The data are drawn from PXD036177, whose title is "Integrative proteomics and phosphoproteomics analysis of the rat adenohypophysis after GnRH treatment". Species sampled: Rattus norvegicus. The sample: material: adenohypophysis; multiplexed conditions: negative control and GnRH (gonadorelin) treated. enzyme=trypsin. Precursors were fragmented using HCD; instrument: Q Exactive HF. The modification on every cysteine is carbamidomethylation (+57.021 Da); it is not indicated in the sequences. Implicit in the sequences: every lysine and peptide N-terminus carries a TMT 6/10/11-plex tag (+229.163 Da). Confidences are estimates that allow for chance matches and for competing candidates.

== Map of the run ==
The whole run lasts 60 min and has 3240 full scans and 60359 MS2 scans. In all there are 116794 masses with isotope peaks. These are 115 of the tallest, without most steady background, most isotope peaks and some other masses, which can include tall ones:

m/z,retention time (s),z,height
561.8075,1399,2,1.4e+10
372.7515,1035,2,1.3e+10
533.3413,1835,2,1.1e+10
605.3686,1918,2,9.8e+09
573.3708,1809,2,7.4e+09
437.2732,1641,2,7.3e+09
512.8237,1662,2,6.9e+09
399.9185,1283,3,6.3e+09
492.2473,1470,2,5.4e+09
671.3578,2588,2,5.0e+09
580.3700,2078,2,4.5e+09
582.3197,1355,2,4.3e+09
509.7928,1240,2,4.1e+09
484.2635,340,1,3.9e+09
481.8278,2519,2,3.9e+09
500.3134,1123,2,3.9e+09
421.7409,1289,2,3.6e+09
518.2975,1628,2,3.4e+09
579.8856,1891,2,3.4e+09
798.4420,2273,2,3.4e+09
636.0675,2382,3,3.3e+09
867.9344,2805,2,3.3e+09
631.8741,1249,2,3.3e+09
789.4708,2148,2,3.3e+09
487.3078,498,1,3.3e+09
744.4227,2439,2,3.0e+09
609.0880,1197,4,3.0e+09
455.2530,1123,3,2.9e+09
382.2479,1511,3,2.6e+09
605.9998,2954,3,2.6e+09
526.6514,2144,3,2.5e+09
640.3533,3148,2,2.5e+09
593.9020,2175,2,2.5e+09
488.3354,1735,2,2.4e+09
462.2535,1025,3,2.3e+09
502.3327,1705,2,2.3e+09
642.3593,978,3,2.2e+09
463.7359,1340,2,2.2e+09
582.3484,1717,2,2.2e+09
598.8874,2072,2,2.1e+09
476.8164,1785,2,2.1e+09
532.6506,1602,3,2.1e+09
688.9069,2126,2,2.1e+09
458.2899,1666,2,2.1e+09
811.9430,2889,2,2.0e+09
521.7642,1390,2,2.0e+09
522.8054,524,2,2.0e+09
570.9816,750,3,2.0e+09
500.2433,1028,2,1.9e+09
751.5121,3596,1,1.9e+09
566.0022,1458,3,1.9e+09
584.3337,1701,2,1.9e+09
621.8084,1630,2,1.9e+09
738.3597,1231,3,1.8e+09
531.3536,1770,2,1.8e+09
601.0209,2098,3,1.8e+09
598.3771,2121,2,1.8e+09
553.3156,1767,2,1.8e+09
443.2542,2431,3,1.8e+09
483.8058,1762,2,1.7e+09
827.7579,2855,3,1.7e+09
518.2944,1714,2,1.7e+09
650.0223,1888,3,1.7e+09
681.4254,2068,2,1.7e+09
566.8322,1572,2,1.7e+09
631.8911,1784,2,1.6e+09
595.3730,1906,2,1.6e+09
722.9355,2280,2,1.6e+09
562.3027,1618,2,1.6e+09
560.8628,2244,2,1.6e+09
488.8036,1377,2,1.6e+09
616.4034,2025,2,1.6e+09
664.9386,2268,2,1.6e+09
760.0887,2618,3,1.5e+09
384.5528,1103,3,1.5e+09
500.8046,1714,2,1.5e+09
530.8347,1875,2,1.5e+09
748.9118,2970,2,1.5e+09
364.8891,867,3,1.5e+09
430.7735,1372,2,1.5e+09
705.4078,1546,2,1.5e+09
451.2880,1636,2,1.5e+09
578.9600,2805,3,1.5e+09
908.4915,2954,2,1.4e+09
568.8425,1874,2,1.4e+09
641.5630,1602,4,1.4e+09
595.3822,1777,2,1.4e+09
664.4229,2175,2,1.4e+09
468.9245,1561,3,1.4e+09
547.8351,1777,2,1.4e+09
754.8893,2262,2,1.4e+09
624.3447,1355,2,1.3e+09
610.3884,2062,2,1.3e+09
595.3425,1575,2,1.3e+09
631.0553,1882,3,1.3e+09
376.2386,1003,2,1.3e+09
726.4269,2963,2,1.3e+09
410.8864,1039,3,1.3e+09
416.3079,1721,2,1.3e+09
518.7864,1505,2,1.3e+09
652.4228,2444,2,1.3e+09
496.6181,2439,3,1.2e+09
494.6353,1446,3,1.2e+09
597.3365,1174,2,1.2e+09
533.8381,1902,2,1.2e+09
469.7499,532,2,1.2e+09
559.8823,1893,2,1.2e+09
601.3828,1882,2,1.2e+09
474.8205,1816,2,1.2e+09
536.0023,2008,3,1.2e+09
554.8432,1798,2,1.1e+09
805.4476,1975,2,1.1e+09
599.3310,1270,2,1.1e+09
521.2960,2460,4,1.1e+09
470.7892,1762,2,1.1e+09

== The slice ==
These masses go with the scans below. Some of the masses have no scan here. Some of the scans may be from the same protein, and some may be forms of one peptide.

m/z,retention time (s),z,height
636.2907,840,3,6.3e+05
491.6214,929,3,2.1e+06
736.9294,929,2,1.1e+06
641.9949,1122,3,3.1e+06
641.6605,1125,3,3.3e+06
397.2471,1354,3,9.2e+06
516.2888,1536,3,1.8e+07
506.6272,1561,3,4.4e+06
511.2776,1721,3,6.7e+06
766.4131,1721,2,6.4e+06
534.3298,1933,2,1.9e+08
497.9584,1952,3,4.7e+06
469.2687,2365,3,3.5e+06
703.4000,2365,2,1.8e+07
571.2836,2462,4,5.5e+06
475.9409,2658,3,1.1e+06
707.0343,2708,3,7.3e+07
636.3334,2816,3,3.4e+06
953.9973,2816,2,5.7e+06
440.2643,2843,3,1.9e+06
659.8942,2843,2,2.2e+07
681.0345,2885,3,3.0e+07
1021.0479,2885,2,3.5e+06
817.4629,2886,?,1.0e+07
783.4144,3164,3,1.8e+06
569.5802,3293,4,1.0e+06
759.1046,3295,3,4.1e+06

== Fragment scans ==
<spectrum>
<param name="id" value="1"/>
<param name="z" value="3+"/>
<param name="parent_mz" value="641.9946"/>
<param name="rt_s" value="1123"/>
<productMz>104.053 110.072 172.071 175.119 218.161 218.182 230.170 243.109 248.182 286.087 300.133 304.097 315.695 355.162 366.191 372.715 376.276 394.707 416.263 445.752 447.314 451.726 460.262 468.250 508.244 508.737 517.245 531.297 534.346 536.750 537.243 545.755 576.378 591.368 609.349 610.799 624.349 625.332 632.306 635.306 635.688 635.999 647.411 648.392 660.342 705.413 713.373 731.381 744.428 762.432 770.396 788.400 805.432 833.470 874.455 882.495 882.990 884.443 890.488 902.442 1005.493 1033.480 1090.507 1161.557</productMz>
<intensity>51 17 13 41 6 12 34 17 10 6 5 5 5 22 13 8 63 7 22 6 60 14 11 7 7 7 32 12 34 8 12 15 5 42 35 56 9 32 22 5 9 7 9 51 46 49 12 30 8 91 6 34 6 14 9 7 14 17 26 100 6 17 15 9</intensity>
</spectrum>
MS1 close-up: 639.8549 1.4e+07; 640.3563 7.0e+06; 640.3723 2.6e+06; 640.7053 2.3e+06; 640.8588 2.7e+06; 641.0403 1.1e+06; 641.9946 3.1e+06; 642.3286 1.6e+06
Identified fragments: y(1) +K at 376.276 | y(2) +A at 447.314 | y(3) +S at 534.346 | y(4) +G at 591.368 | y(5) +G at 648.392 | y(6) +G at 705.413 | y(7) +G at 762.432 | y(8) +A at 833.470 | y(9) +G at 890.488 | y(9)++ at 445.752 | b(2) +TE at 460.262 | b(3) +A at 531.297 | b(4) +E at 660.342 | b(5) +A at 731.381 | b(6) +G at 788.400 | b(7) +N at 902.442 | b(8) +M at 1033.480 | b(9) +G at 1090.507 | b(10) +A at 1161.557 | y(5)-H2O++ at 315.695 | y(7)-H2O at 744.428 | y(7)-H2O++ at 372.715 | b(5)-H2O at 713.373 | b(6)-H2O at 770.396 | b(7)-H2O at 884.443 | a(7) at 874.455 | a(8) at 1005.493 | int GN at 172.071 | int AGN at 243.109 | imm M at 104.053 | whole tag at 230.170
Top candidate: TEAEAGNMGAGGGGSAK with an M+1 precursor (prob. 99%)
Source protein: Inositol-tetrakisphosphate 1-kinase (Itpk1, A0A0G2K7L4)

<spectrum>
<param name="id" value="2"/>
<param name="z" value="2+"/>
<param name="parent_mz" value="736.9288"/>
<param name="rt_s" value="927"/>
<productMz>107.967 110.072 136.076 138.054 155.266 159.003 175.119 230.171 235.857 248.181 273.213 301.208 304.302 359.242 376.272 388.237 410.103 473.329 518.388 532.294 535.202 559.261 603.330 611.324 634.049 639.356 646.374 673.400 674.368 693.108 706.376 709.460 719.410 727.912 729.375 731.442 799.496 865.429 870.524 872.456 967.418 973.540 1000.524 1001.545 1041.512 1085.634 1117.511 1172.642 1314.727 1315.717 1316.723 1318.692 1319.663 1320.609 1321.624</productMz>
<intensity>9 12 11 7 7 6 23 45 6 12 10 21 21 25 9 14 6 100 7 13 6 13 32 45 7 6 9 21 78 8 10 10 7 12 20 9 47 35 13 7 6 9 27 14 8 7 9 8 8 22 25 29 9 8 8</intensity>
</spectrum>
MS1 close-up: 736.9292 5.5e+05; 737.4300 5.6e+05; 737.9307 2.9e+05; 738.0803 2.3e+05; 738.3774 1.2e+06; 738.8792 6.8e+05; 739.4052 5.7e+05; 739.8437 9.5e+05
Identified fragments: y(1) +K at 376.272 | y(2) +P at 473.329 | y(5) +PTQ at 799.496 | y(6) +A at 870.524 | y(10) at 1172.642 | b(1) +A at 301.208 | b(2) +S at 388.237 | b(4) +GS at 532.294 | b(5) +A at 603.330 | b(6) +A at 674.368 | b(8) +PT at 872.456 | b(9) +Q at 1000.524 | a(1) at 273.213 | a(6) at 646.374 | prec-H2O++ at 727.912 | whole tag at 230.171
Top candidate: ASGSAAPTQPK (prob. 99%)
Source protein: H1.10 linker histone (H1f10, D3ZIX4)

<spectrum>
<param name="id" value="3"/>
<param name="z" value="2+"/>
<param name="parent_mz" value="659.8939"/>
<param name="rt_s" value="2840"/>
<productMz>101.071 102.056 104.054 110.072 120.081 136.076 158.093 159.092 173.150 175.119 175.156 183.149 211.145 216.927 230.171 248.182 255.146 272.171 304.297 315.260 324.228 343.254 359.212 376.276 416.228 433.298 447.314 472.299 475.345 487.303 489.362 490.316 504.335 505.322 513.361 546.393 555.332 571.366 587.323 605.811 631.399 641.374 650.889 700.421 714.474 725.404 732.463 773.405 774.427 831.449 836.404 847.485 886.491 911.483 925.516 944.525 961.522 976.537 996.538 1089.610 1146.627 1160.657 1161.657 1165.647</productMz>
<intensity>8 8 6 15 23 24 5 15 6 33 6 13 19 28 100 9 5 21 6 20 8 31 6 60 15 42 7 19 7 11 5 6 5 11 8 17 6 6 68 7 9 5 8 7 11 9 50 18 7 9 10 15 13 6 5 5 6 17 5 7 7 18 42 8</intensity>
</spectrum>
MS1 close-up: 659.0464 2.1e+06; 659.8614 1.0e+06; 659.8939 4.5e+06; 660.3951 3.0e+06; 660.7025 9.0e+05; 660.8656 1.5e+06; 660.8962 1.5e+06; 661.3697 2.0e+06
Identified fragments: y(1) +K at 376.276 | y(2) +G at 433.298 | y(4) +WL at 732.463 | y(5) +D at 847.485 | y(6) +E at 976.537 | b(1) +L at 343.254 | b(2) +E at 472.299 | b(3) +D at 587.323 | b(4) +W at 773.405 | b(5) +L at 886.491 | a(1) at 315.260 | prec-H2O++ at 650.889 | imm E at 102.056 | imm W at 159.092 | whole tag at 230.171
Top candidate: LEDWLGK (prob. 99%)
Source protein: Methionine--tRNA ligase, cytoplasmic (Mars1, D3Z941)

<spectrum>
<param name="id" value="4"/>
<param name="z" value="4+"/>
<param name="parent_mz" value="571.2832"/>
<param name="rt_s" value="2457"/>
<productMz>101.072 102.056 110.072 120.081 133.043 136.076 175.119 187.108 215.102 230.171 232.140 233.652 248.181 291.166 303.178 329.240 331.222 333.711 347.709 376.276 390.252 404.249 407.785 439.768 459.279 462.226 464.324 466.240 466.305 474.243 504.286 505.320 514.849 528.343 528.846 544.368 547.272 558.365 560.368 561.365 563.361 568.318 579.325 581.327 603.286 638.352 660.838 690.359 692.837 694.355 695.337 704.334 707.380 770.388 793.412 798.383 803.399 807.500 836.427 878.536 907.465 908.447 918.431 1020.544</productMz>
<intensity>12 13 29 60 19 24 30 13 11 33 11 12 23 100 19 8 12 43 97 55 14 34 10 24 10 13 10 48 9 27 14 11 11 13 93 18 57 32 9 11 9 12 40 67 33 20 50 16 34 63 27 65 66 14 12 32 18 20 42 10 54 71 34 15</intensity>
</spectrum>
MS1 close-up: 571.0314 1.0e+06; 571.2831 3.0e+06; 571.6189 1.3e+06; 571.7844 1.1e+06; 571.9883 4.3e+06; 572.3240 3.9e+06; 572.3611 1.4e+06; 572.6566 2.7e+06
Identified fragments: y(1) +R at 175.119 | y(2) +R at 331.222 | y(11)++ at 692.837 | y(11)+++ at 462.226 | b(3) +FFG at 581.327 | b(4) +G at 638.352 | b(5) +C at 798.383 | b(14)++ at 918.431 | y(11)-CH4SO++ at 660.838 | a(5) at 770.388 | imm E at 102.056 | imm H at 110.072 | imm F at 120.081 | imm C(cam) at 133.043 | whole tag at 230.171
Top candidate: FFGGCVPEM(+15.99)VLTHDDRR with an M+1 precursor (prob. 50%) / FFGGCVP(+15.99)EMVLTHDDRR with an M+1 precursor (prob. 10%)
Source protein: Methionine--tRNA ligase, cytoplasmic (Mars1, D3Z941), if the peptide is right

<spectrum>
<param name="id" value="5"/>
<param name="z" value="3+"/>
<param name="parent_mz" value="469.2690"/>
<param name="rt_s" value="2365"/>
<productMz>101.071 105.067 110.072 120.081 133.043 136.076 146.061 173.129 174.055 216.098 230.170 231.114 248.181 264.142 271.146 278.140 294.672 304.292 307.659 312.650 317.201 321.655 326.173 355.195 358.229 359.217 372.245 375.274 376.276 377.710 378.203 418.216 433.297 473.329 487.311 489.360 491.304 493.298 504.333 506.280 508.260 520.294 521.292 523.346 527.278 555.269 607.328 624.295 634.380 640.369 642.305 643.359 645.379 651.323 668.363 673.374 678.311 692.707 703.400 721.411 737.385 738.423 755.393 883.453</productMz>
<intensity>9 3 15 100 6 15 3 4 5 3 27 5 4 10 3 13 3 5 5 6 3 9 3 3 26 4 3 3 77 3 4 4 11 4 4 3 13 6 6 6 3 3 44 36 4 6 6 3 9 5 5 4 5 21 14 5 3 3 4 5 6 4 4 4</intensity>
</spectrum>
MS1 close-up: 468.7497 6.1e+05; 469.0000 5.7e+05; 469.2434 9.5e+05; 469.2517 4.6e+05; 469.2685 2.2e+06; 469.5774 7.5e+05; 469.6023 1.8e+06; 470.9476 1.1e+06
Identified fragments: y(1) +K at 376.276 | y(2) +F at 523.346 | b(1) +Q at 358.229 | b(2) +Y at 521.292 | b(3) +F at 668.363 | b(4) +S at 755.393 | b(5) +Q at 883.453 | y(3)-NH3 at 634.380 | y(4)-NH3 at 721.411 | b(4)-H2O at 737.385 | a(2) at 493.298 | a(3) at 640.369 | prec++ at 703.400 | int SQ at 216.098 | imm Q at 101.071 | imm F at 120.081 | imm Y at 136.076 | whole tag at 230.170
Top candidate: QYFSQFK (prob. 99%)
Source protein: Cytoglobin (Cygb, Q921A4)

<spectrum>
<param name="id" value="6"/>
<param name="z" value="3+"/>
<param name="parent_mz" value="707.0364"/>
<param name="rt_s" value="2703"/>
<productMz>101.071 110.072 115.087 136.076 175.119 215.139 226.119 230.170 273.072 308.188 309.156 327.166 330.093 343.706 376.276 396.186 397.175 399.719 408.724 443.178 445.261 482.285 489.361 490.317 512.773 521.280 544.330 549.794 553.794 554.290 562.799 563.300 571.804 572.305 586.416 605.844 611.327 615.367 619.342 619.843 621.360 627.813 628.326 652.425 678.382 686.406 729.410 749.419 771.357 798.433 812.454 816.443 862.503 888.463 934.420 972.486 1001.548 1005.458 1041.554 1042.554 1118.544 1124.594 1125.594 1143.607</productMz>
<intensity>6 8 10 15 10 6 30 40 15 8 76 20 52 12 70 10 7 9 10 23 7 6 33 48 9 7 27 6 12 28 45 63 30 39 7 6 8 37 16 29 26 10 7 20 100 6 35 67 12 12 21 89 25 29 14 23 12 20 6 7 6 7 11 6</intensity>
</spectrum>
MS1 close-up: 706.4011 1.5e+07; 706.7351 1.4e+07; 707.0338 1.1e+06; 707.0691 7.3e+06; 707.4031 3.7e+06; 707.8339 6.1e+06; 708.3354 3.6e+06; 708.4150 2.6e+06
Identified fragments: y(1) +R at 175.119 | y(4) +AHV at 482.285 | y(5) +E at 611.327 | y(6) +C at 771.357 | y(7) +Y at 934.420 | y(8) +A at 1005.458 | y(9) +L at 1118.544 | b(3) +VSQ at 544.330 | b(4) +A at 615.367 | b(5) +A at 686.406 | b(7) +SD at 888.463 | b(8) +L at 1001.548 | imm Q at 101.071 | imm H at 110.072 | imm Y at 136.076 | whole tag at 230.170
Top candidate: VSQAASDLLAYCEAHVR (prob. 90%)
Source protein: Guanine nucleotide-binding protein subunit gamma (Gng4, A0A8I6AF64)
Apparently also in the isolation window: NTVANSPQTLLAGMNK (3+), giving y(1) at 376.276 | b(2) at 445.261 | y(2) at 490.317 | y(3) at 621.360 | y(4) at 678.382 | b(5) at 729.410 | y(5) at 749.419 | b(6) at 816.443 | y(6) at 862.503 | b(8) at 1041.554

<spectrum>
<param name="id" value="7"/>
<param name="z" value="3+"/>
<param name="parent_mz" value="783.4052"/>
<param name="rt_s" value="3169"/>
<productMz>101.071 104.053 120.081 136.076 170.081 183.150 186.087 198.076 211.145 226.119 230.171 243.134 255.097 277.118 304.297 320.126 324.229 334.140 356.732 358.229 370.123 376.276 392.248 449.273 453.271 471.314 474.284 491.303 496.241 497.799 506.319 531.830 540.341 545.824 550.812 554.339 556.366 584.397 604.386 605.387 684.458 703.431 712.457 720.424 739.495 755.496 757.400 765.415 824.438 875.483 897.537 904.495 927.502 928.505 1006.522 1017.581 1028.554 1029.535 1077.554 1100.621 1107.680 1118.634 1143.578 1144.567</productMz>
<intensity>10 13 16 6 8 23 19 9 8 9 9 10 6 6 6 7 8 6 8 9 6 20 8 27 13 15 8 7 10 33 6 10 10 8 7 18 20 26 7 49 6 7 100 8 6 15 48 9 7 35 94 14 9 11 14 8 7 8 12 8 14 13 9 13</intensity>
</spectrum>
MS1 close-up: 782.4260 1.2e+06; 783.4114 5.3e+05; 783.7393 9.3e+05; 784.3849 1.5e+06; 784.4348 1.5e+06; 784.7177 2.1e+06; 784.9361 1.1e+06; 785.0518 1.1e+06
Identified fragments: y(3) +IWR at 474.284 | y(6) +PAD at 757.400 | y(8) +GI at 927.502 | y(9) +T at 1028.554 | y(10) +D at 1143.578 | b(4) at 556.366 | b(5) +F at 703.431 | b(7) +GD at 875.483 | b(8) +M at 1006.522 | b(9) +A at 1077.554 | int FGD at 320.126 | imm Q at 101.071 | imm M at 104.053 | imm F at 120.081 | whole tag at 230.171 | y(8) M+1 at 928.505
Top candidate: GIGVFGDMAQDTGIPADIWR (prob. 99%)
Source protein: Methionine--tRNA ligase, cytoplasmic (Mars1, D3Z941)

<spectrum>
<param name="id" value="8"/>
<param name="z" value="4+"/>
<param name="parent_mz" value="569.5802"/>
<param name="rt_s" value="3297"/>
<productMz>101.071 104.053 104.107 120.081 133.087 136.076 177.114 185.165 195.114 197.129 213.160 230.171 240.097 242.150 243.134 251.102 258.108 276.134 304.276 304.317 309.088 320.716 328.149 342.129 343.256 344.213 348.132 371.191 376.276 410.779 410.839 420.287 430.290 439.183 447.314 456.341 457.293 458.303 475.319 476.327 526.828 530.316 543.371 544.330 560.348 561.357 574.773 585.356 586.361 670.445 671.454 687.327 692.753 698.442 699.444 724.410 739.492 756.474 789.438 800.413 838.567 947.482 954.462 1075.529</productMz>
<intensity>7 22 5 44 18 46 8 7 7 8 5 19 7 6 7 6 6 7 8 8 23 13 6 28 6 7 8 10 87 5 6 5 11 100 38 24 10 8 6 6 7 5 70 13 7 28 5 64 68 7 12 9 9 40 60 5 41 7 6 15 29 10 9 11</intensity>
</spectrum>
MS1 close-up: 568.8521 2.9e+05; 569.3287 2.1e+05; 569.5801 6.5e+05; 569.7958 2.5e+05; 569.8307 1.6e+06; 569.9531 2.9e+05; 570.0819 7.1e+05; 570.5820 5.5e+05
Identified fragments: y(1) +K at 376.276 | y(2) +A at 447.314 | y(3) +N at 561.357 | y(4) +Y at 724.410 | y(6) +DD at 954.462 | b(2) +SL at 430.290 | b(3) +L at 543.371 | b(5) +PV at 739.492 | b(6) +V at 838.567 | y(3)-NH3 at 544.330 | int LEQ at 371.191 | imm Q at 101.071 | imm Y at 136.076 | whole tag at 230.171
Top candidate: SLLPVVLEQLDDYNAK (prob. 99%)
Source protein: Laminin subunit alpha-4 (Lama4, F1LTF8)

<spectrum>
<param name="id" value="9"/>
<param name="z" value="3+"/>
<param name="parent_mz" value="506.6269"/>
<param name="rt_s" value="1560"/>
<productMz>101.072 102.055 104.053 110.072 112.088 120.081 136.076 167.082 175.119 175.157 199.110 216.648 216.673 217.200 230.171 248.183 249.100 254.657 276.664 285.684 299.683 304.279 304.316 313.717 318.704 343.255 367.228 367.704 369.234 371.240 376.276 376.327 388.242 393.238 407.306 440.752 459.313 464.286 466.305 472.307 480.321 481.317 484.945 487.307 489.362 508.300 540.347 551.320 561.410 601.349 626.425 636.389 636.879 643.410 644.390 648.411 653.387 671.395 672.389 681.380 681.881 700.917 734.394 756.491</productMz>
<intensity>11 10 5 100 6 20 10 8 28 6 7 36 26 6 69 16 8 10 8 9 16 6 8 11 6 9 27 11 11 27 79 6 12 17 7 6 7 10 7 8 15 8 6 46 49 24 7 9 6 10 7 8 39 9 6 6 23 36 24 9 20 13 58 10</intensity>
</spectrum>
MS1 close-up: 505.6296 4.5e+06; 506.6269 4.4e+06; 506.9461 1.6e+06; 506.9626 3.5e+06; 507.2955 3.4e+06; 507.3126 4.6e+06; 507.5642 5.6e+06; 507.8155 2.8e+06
Identified fragments: y(1) +R at 175.119 | y(3) +PV at 371.240 | y(4) +H at 508.300 | y(4)++ at 254.657 | y(6) +PE at 734.394 | y(6)++ at 367.704 | b(2) +GT at 388.242 | b(3) +V at 487.307 | b(5) +PS at 671.395 | b(11)++ at 672.389 | b(5)-H2O at 653.387 | a(3) at 459.313 | imm E at 102.055 | imm H at 110.072 | imm R-NH3 at 112.088 | whole tag at 230.171
Top candidate: GTVPSLPEHPVR (prob. 99%)
Source protein: Calmodulin regulated spectrin-associated protein family, member 3 (Camsap3, A0A8I6AHT4)

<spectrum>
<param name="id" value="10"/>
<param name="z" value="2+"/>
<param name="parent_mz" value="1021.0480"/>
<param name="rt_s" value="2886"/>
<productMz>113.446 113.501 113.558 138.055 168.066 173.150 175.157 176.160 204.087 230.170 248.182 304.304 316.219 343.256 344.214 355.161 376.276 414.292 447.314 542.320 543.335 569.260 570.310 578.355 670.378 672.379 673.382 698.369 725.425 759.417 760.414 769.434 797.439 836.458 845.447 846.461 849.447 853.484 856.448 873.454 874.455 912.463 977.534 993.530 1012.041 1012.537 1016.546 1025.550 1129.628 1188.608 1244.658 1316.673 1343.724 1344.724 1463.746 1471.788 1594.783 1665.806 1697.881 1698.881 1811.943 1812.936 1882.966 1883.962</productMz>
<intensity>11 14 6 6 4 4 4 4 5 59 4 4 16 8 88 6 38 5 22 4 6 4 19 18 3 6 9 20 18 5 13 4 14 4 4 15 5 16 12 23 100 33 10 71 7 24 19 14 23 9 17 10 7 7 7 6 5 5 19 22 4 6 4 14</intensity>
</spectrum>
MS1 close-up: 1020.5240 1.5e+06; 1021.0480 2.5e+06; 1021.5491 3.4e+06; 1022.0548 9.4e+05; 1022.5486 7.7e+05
Identified fragments: y(1) +K at 376.276 | y(2) +A at 447.314 | y(3) +M at 578.355 | y(4) +F at 725.425 | y(5) +Q at 853.484 | y(6) +Y at 1016.546 | y(7) +L at 1129.628 | y(8) +D at 1244.658 | y(9) +V at 1343.724 | y(10) +Q at 1471.788 | y(12) +PE at 1697.881 | y(12)++ at 849.447 | b(1) +N at 344.214 | b(3) +PE at 570.310 | b(4) +Q at 698.369 | b(5) +V at 797.439 | b(6) +D at 912.463 | b(7) +L at 1025.550 | b(8) +Y at 1188.608 | b(9) +Q at 1316.673 | b(10) +F at 1463.746 | b(11) +M at 1594.783 | b(12) +A at 1665.806 | y(5)-NH3 at 836.458 | a(1) at 316.219 | a(3) at 542.320 | a(4) at 670.378 | prec-H2O++ at 1012.041 | prec-NH3++ at 1012.537 | int PEQ at 355.161 | int PEQVD at 569.260 | whole tag at 230.170 | y(9) M+1 at 1344.724 | y(12) M+1 at 1698.881
Top candidate: NPEQVDLYQFMAK (prob. 99%)
Source protein: Methionine--tRNA ligase, cytoplasmic (Mars1, D3Z941)

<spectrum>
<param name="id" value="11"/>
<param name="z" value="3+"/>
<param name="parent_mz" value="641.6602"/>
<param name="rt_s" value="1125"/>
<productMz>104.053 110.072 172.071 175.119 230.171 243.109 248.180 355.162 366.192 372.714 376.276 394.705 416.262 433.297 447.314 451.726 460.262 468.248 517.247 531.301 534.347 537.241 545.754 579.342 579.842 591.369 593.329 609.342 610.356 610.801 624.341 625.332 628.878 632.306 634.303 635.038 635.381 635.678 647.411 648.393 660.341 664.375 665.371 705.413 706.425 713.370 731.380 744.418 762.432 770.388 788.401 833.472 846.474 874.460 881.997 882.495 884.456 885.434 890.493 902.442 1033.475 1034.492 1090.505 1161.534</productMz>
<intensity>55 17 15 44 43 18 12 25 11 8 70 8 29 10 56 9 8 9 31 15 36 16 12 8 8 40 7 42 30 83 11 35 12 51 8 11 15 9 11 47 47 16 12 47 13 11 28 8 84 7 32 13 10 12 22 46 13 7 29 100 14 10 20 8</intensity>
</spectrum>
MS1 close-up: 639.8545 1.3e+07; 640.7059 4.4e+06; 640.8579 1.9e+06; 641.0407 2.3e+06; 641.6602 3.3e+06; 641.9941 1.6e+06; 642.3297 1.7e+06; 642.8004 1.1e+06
Identified fragments: y(1) +K at 376.276 | y(2) +A at 447.314 | y(3) +S at 534.347 | y(4) +G at 591.369 | y(5) +G at 648.393 | y(6) +G at 705.413 | y(7) +G at 762.432 | y(8) +A at 833.472 | y(9) +G at 890.493 | b(2) +TE at 460.262 | b(3) +A at 531.301 | b(4) +E at 660.341 | b(5) +A at 731.380 | b(6) +G at 788.401 | b(7) +N at 902.442 | b(8) +M at 1033.475 | b(9) +G at 1090.505 | b(10) +A at 1161.534 | y(7)-H2O at 744.418 | y(7)-H2O++ at 372.714 | b(5)-H2O at 713.370 | b(6)-H2O at 770.388 | int GN at 172.071 | int AGN at 243.109 | imm M at 104.053 | whole tag at 230.171
Top candidate: TEAEAGNMGAGGGGSAK (prob. 99%)
Source protein: Inositol-tetrakisphosphate 1-kinase (Itpk1, A0A0G2K7L4)

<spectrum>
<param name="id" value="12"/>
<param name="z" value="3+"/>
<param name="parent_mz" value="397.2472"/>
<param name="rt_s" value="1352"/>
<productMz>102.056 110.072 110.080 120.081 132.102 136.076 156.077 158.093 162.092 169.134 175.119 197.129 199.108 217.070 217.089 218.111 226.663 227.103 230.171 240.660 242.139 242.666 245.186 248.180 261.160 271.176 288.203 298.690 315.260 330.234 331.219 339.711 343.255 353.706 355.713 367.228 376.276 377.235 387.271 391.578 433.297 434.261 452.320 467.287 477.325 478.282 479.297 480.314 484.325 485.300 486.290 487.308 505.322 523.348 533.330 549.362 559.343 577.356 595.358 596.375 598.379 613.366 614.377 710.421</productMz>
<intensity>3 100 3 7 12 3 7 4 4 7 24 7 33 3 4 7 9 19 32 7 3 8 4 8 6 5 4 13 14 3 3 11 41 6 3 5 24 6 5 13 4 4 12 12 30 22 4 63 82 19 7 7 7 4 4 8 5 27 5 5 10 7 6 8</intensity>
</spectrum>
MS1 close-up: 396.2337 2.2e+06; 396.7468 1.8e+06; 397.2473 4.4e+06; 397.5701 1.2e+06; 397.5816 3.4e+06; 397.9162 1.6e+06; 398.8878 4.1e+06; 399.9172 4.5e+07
Identified fragments: y(1) +R at 175.119 | y(2) +I at 288.203 | y(3) +V at 387.271 | y(4) +P at 484.325 | y(4)++ at 242.666 | y(5) +E at 613.366 | y(6) +P at 710.421 | y(6)++ at 355.713 | b(1) +I at 343.255 | b(2) +H at 480.314 | b(2)++ at 240.660 | b(4)++ +PE at 353.706 | y(1)-NH3 at 158.093 | y(2)-NH3 at 271.176 | y(5)-H2O at 595.358 | a(1) at 315.260 | a(2) at 452.320 | int PV-CO at 169.134 | int PV at 197.129 | int PE-CO at 199.108 | int PE at 227.103 | imm E at 102.056 | imm H at 110.072 | whole tag at 230.171
Top candidate: IHPEPVIR (prob. 99%)
Source protein: SET binding factor 1 (Sbf1, M0RAP5)

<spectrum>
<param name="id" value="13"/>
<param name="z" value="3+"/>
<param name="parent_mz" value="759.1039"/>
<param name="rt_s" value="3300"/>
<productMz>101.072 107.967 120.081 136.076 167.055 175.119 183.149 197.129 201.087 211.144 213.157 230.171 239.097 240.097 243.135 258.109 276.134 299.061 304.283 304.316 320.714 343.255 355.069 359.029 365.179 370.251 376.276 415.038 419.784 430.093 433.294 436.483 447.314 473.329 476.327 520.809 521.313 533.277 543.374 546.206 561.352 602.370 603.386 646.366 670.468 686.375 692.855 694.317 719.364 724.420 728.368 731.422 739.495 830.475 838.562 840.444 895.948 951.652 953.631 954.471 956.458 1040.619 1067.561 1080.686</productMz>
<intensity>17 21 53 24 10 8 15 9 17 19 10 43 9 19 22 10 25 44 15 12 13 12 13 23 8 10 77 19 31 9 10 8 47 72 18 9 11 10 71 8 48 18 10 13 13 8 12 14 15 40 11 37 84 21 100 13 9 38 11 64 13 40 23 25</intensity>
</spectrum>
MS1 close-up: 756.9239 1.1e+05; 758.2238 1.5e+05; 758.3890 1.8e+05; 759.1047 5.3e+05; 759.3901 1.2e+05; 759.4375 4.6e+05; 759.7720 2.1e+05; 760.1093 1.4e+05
Same neutral mass as scan 8, at another charge and at about the same time. The peaks in common include that scan's b(3), b(5), b(6), y(1), y(2), y(3), y(4) and y(6).
Identified fragments: y(1) +K at 376.276 | y(2) +A at 447.314 | y(3) +N at 561.352 | y(4) +Y at 724.420 | y(6) +DD at 954.471 | y(7) +L at 1067.561 | y(10)++ +LEQ at 719.364 | b(3) +SLL at 543.374 | b(5) +PV at 739.495 | b(6) +V at 838.562 | b(7) +L at 951.652 | b(8) +E at 1080.686 | int LP-CO at 183.149 | int PV at 197.129 | int LP at 211.144 | int EQ-H2O at 240.097 | int LE at 243.135 | int EQ at 258.109 | imm Q at 101.072 | imm Y at 136.076 | whole tag at 230.171
Top candidate: SLLPVVLEQLDDYNAK (prob. 99%)
Source protein: Laminin subunit alpha-4 (Lama4, F1LTF8)

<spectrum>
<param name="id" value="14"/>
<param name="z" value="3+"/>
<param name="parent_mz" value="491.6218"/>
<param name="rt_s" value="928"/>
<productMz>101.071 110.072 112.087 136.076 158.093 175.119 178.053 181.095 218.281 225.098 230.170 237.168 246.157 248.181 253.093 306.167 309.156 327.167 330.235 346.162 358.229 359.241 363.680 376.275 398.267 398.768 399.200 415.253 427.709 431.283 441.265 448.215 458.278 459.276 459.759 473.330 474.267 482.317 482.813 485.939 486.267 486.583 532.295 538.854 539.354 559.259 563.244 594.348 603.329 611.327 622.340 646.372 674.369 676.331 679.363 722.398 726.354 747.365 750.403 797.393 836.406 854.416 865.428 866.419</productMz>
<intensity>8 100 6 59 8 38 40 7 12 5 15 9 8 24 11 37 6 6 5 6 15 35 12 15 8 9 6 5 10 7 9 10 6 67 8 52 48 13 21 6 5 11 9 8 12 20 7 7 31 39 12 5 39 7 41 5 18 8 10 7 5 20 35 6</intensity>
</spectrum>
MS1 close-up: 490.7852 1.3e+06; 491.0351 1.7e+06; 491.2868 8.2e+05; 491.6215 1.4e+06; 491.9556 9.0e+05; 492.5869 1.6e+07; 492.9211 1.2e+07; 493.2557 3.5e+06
The same neutral mass as scan 2, in a different charge state and at about the same time. Shared peaks include that scan's b(4), b(5), b(6), y(1) and y(2).
Identified fragments: y(1) +K at 376.275 | y(2) +P at 473.330 | y(2)++ at 237.168 | b(4) at 532.295 | b(5) +A at 603.329 | b(6) +A at 674.369 | a(6) at 646.372 | prec-NH3+++ at 485.939 | imm Q at 101.071 | whole tag at 230.170
Top candidate: ASGSAAPTQPK (prob. 90%)
Source protein: H1.10 linker histone (H1f10, D3ZIX4)
Apparently also in the isolation window: KAHPAIHAIDGSER (4+), giving y(1) at 175.119 | y(4) at 448.215 | y(5) at 563.244 | y(6) at 676.331 | y(7) at 747.365

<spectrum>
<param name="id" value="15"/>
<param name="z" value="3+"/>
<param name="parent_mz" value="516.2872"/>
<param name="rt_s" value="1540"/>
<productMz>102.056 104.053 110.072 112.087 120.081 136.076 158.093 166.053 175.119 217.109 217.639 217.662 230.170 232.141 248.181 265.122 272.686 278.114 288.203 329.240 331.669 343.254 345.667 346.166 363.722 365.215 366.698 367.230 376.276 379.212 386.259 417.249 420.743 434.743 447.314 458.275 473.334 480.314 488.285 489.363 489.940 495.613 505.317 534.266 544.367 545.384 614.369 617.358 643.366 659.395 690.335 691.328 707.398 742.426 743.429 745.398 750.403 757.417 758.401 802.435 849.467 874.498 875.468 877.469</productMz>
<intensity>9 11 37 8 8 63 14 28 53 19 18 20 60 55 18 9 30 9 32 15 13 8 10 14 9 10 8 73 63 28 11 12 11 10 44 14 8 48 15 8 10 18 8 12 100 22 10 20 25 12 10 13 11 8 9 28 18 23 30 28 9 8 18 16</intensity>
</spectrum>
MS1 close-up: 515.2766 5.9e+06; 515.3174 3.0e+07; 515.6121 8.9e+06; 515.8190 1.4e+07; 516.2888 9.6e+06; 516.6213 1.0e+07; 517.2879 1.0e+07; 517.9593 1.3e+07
Identified fragments: y(1) +K at 376.276 | y(2) +A at 447.314 | y(3) +P at 544.367 | y(3)++ at 272.686 | y(4) +D at 659.395 | b(1) +H at 367.230 | b(2) +I at 480.314 | b(4) +YN at 757.417 | b(4)++ at 379.212 | int YN at 278.114 | imm M at 104.053 | imm H at 110.072 | imm Y at 136.076 | whole tag at 230.170
Top candidate: HIYNMDPAK (prob. 99%)
Source protein: Laminin subunit alpha-4 (Lama4, F1LTF8)

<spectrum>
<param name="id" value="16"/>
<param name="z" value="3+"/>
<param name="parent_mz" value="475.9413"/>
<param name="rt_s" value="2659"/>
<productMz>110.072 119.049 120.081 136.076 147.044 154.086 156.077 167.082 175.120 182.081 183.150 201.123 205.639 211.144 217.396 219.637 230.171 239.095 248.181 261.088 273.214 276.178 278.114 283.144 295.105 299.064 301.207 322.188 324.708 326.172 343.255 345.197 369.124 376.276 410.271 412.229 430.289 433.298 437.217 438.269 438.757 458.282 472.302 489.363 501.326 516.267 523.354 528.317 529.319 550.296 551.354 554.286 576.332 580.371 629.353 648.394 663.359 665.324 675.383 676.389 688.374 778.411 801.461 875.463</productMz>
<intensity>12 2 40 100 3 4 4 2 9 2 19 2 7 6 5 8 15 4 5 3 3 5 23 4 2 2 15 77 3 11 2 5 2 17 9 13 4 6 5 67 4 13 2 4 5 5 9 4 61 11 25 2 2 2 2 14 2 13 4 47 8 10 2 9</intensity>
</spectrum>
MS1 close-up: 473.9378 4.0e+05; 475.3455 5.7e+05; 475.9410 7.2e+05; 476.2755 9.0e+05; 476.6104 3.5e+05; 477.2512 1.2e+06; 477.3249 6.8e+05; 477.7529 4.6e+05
Identified fragments: y(1) +R at 175.120 | y(2) +F at 322.188 | y(3) +N(+0.98) at 437.217 | y(4) +I at 550.296 | y(5) +D at 665.324 | y(6) +L at 778.411 | y(7) +P at 875.463 | b(1) +A at 301.207 | b(2) +H at 438.269 | b(2)++ at 219.637 | b(3) +L at 551.354 | b(3)++ at 276.178 | b(4) +P at 648.394 | b(4)++ at 324.708 | b(6)++ +LD at 438.757 | a(1) at 273.214 | a(2) at 410.271 | a(3) at 523.354 | int LP-CO at 183.150 | int LP at 211.144 | int PLD at 326.172 | int PLDIN(+0.98) at 554.286 | imm H at 110.072 | imm F at 120.081 | whole tag at 230.171
Top candidate: AHLPLDIN(+0.98)FR (prob. 99%)
Source protein: Laminin subunit alpha-4 (Lama4, F1LTF8)

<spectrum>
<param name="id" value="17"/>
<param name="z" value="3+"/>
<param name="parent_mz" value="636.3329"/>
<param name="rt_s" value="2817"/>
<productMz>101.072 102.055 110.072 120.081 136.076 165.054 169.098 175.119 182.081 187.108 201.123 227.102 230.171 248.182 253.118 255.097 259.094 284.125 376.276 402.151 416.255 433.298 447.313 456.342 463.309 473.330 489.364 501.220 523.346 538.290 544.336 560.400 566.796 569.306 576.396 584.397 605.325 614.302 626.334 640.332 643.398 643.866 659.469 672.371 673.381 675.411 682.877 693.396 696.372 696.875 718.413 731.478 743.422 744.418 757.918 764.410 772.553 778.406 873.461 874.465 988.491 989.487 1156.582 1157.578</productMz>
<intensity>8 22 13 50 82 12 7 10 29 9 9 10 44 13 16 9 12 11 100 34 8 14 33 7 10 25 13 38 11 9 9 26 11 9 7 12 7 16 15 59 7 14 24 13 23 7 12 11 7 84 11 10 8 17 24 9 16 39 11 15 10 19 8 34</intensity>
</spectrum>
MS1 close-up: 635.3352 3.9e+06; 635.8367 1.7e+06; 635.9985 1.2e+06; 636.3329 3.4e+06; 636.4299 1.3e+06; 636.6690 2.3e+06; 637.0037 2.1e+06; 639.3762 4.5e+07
Identified fragments: y(1) +Y at 182.081 | y(2) +A at 253.118 | b(3)++ +EKD at 416.255 | b(5)++ +ED at 538.290 | b(6)++ +G at 566.796 | b(7)++ +F at 640.332 | b(8)++ +L at 696.875 | b(9)++ +Y at 778.406 | imm E at 102.055 | imm F at 120.081 | imm Y at 136.076 | whole tag at 230.171
Top candidate: EKDEDGFLYVAY (prob. 99%)
Source protein: Gamma-aminobutyric acid receptor-associated protein-like 2 (Gabarapl2, P60522)

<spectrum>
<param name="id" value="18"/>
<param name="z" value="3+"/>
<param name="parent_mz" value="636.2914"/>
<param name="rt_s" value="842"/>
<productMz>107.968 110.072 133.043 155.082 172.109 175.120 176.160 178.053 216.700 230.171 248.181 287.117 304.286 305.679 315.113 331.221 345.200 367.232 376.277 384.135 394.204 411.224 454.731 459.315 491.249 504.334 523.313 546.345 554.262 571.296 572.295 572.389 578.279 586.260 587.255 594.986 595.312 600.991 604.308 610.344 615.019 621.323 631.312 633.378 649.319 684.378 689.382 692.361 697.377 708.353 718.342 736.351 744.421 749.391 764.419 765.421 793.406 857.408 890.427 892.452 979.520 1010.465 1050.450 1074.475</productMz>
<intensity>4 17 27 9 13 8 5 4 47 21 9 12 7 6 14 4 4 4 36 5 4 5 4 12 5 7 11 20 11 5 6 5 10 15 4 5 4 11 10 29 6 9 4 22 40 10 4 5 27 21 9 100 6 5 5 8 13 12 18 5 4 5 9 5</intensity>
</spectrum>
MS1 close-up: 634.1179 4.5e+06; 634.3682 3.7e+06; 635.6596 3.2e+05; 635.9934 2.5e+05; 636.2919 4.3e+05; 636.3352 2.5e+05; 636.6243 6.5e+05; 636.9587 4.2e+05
Identified fragments: y(1) +K at 376.277 | y(2) +M(+15.99) at 523.313 | y(3) +S at 610.344 | y(3)++ at 305.679 | y(4) +S at 697.377 | y(5) +C at 857.408 | y(8)++ +PGC at 586.260 | b(1) +T at 331.221 | b(2) +C at 491.249 | b(3) +S at 578.279 | b(4) +A at 649.319 | b(5) +S at 736.351 | b(7) +PG at 890.427 | b(8) +C at 1050.450 | y(2)-CH4SO at 459.315 | y(3)-CH4SO at 546.345 | y(4)-CH4SO at 633.378 | y(5)-CH4SO at 793.406 | y(7)-CH4SO at 1010.465 | y(8)-CH4SO++ at 554.262 | b(4)-H2O at 631.312 | b(5)-H2O at 718.342 | a(4) at 621.323 | a(5) at 708.353 | int PG at 155.082 | int PGC at 315.113 | imm C(cam) at 133.043 | whole tag at 230.171
Top candidate: TCSASPGCCSSM(+15.99)K (prob. 99%)
Source protein: Inositol-tetrakisphosphate 1-kinase (Itpk1, A0A0G2K7L4)

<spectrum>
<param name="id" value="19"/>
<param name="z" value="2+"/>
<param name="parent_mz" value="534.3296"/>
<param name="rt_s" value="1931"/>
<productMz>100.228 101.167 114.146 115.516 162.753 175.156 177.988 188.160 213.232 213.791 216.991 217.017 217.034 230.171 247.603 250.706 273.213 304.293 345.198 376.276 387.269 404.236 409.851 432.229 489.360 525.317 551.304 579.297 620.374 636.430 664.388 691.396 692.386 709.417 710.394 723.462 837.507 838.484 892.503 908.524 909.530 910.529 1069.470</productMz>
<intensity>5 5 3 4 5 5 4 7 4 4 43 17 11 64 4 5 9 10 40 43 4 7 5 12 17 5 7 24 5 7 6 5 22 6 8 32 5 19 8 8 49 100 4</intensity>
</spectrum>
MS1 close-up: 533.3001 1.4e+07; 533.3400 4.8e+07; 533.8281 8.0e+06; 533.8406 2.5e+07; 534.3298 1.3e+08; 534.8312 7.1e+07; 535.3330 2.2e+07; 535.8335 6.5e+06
Identified fragments: none made
Top candidate: unassigned

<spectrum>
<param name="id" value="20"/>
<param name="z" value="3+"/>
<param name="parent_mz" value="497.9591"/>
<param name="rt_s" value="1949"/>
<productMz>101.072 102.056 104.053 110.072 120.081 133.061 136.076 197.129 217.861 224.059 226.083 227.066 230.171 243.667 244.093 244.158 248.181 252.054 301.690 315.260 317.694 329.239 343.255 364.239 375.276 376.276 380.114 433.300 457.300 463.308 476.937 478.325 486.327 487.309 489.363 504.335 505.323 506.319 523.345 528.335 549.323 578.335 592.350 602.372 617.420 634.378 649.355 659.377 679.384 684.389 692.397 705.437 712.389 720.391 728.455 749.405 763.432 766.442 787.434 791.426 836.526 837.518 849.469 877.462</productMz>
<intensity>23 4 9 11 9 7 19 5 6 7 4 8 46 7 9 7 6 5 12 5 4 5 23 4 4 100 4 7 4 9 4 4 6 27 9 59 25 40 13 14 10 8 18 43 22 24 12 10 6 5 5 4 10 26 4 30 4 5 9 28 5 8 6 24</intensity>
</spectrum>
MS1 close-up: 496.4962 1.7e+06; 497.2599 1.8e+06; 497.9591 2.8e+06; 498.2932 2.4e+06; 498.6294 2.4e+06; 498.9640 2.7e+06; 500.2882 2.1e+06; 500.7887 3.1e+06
Identified fragments: y(1) +K at 376.276 | y(2) +E at 505.323 | y(3) +S at 592.350 | y(4) +I at 705.437 | b(1) +V at 329.239 | b(2) +Q at 457.300 | b(3) +A at 528.335 | b(4) +M at 659.377 | b(5) +Q at 787.434 | y(2)-H2O at 487.309 | y(2)-H2O++ at 244.158 | imm Q at 101.072 | imm E at 102.056 | imm M at 104.053 | whole tag at 230.171
Top candidate: VQAMQISEK (prob. 98%)
Source protein: Protein CDV3 homolog (Cdv3, Q5XIM5)

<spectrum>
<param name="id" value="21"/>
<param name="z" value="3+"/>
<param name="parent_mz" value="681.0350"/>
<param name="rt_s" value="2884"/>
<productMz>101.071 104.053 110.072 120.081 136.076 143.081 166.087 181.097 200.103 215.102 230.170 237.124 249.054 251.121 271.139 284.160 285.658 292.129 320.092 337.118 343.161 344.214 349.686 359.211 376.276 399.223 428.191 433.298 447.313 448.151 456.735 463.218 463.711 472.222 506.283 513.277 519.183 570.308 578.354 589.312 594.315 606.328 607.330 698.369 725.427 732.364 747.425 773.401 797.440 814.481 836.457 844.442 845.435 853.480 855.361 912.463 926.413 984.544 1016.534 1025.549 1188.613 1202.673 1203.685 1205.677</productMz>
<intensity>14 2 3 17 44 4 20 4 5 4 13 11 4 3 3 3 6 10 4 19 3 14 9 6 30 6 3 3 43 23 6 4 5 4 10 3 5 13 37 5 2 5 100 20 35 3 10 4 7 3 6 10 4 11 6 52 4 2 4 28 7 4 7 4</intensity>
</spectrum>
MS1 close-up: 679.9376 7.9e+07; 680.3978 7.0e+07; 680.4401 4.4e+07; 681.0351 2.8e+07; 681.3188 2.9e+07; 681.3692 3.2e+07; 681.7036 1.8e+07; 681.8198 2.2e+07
Same neutral mass as scan 10, in a different charge state and at about the same time. Recurring here: that scan's b(6), b(7), b(8), y(1), y(2), y(3), y(4) and y(5).
Identified fragments: y(1) +K at 376.276 | y(2) +A at 447.313 | y(3) +M at 578.354 | y(4) +F at 725.427 | y(5) +Q at 853.480 | b(1) +N at 344.214 | b(3) +PE at 570.308 | b(4) +Q at 698.369 | b(5) +V at 797.440 | b(6) +D at 912.463 | b(7) +L at 1025.549 | b(8) +Y at 1188.613 | y(5)-NH3 at 836.457 | int VD at 215.102 | int YQ at 292.129 | int QVD at 343.161 | imm Q at 101.071 | imm M at 104.053 | imm F at 120.081 | imm Y at 136.076 | whole tag at 230.170
Top candidate: NPEQVDLYQFMAK (prob. 99%)
Source protein: Methionine--tRNA ligase, cytoplasmic (Mars1, D3Z941)

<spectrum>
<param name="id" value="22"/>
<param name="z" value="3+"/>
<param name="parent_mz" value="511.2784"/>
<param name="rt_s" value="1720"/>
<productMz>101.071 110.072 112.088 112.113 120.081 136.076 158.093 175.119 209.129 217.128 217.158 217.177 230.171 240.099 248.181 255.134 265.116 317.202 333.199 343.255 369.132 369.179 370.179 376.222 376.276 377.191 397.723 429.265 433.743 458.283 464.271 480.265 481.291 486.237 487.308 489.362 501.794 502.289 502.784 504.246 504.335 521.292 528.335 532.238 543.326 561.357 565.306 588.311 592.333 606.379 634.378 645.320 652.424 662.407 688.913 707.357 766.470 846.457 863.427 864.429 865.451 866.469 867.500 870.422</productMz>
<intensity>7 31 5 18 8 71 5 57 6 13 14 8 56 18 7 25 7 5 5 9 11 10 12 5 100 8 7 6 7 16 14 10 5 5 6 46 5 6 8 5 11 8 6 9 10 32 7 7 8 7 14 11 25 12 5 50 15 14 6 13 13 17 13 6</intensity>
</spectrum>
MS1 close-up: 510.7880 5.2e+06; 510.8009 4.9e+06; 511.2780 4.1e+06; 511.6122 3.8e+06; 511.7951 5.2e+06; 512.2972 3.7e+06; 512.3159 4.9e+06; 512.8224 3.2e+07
Identified fragments: y(1) +K at 376.276 | y(2) +Q at 504.335 | y(3) +G at 561.357 | y(4) +T at 662.407 | b(1) +S at 317.202 | b(2) +F at 464.271 | b(3) +Q at 592.333 | b(4) +D at 707.357 | b(5) +Y at 870.422 | y(2)-NH3 at 487.308 | imm Q at 101.071 | imm F at 120.081 | imm Y at 136.076 | whole tag at 230.171
Top candidate: SFQDYTGQK (prob. 99%)
Source protein: Zinc finger CCHC domain-containing protein 17 (Zcchc17, A6ISP0)

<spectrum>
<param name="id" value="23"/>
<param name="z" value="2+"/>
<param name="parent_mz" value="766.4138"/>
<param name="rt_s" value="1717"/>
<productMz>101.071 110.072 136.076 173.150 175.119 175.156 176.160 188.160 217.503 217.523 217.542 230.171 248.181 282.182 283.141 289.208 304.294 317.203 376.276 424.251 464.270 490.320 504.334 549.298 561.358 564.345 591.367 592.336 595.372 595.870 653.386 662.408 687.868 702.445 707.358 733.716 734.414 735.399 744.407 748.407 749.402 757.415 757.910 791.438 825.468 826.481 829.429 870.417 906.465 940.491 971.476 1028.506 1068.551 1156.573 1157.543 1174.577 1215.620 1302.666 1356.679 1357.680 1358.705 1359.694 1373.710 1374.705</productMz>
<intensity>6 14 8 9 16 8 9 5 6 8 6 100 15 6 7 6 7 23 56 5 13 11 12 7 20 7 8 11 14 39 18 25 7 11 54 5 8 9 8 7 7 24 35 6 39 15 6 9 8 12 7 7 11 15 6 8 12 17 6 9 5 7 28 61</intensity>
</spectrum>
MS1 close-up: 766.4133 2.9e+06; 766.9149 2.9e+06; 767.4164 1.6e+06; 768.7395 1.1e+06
Same neutral mass as scan 22, in a different charge state and at about the same time. Shared peaks include that scan's b(2), b(3), b(4), b(5), y(1), y(2), y(3) and y(4).
Identified fragments: y(1) +K at 376.276 | y(2) +Q at 504.334 | y(3) +G at 561.358 | y(4) +T at 662.408 | y(5) +Y at 825.468 | y(6) +D at 940.491 | y(7) +Q at 1068.551 | y(8) +F at 1215.620 | b(1) +S at 317.203 | b(2) +F at 464.270 | b(3) +Q at 592.336 | b(4) +D at 707.358 | b(5) +Y at 870.417 | b(6) +T at 971.476 | b(7) +G at 1028.506 | a(1) at 289.208 | a(3) at 564.345 | prec-H2O++ at 757.415 | prec-NH3++ at 757.910 | imm Q at 101.071 | imm Y at 136.076 | whole tag at 230.171
Top candidate: SFQDYTGQK (prob. 99%)
Source protein: Zinc finger CCHC domain-containing protein 17 (Zcchc17, A6ISP0)

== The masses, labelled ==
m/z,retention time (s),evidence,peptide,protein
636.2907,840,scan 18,TCSASPGCCSSM(+15.99)K,Itpk1
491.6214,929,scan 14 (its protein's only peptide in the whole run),ASGSAAPTQPK,H1f10 (rests on one peptide)
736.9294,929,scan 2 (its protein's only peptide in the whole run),ASGSAAPTQPK,H1f10 (rests on one peptide)
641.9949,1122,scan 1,TEAEAGNMGAGGGGSAK with an M+1 precursor,Itpk1
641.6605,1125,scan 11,TEAEAGNMGAGGGGSAK,Itpk1
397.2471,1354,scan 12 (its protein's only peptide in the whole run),IHPEPVIR,Sbf1 (rests on one peptide)
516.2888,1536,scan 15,HIYNMDPAK,Lama4
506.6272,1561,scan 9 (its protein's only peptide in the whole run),GTVPSLPEHPVR,Camsap3 (rests on one peptide)
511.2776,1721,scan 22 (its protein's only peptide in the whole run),SFQDYTGQK,Zcchc17 (rests on one peptide)
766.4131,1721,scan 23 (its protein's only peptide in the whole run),SFQDYTGQK,Zcchc17 (rests on one peptide)
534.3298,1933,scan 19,unknown,-
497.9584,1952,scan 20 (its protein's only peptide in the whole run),VQAMQISEK,Cdv3 (rests on one peptide)
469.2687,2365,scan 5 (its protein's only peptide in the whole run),QYFSQFK,Cygb (rests on one peptide)
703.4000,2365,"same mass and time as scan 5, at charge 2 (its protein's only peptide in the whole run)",QYFSQFK,Cygb (rests on one peptide)
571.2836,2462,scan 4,FFGGCVPEM(+15.99)VLTHDDRR with an M+1 precursor (only a guess),"Mars1, if the peptide is right"
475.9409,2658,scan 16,AHLPLDIN(+0.98)FR,Lama4
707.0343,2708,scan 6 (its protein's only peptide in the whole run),VSQAASDLLAYCEAHVR,Gng4 (rests on one peptide)
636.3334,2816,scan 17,EKDEDGFLYVAY,Gabarapl2
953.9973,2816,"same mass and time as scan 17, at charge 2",EKDEDGFLYVAY,Gabarapl2
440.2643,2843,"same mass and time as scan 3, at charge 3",LEDWLGK,Mars1
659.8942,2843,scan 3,LEDWLGK,Mars1
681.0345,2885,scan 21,NPEQVDLYQFMAK,Mars1
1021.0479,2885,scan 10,NPEQVDLYQFMAK,Mars1
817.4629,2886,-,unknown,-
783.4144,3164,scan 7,GIGVFGDMAQDTGIPADIWR,Mars1
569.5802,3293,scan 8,SLLPVVLEQLDDYNAK,Lama4
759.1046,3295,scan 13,SLLPVVLEQLDDYNAK,Lama4

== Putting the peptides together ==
- Scans 1, 11 and 18: 2 peptides of Inositol-tetrakisphosphate 1-kinase (Itpk1, A0A0G2K7L4). These scans cover residues 396-408 and 416-432 of its 463 residues.
- Scans 3, 7, 10 and 21: 3 peptides of Methionine--tRNA ligase, cytoplasmic (Mars1, D3Z941). These scans cover residues 463-469, 544-556 and 601-620 of its 979 residues. Scan 4 may belong here too.
- Scans 8, 13, 15 and 16: 3 peptides of Laminin subunit alpha-4 (Lama4, F1LTF8). These scans cover residues 462-477, 1018-1026 and 1185-1194 of its 1817 residues.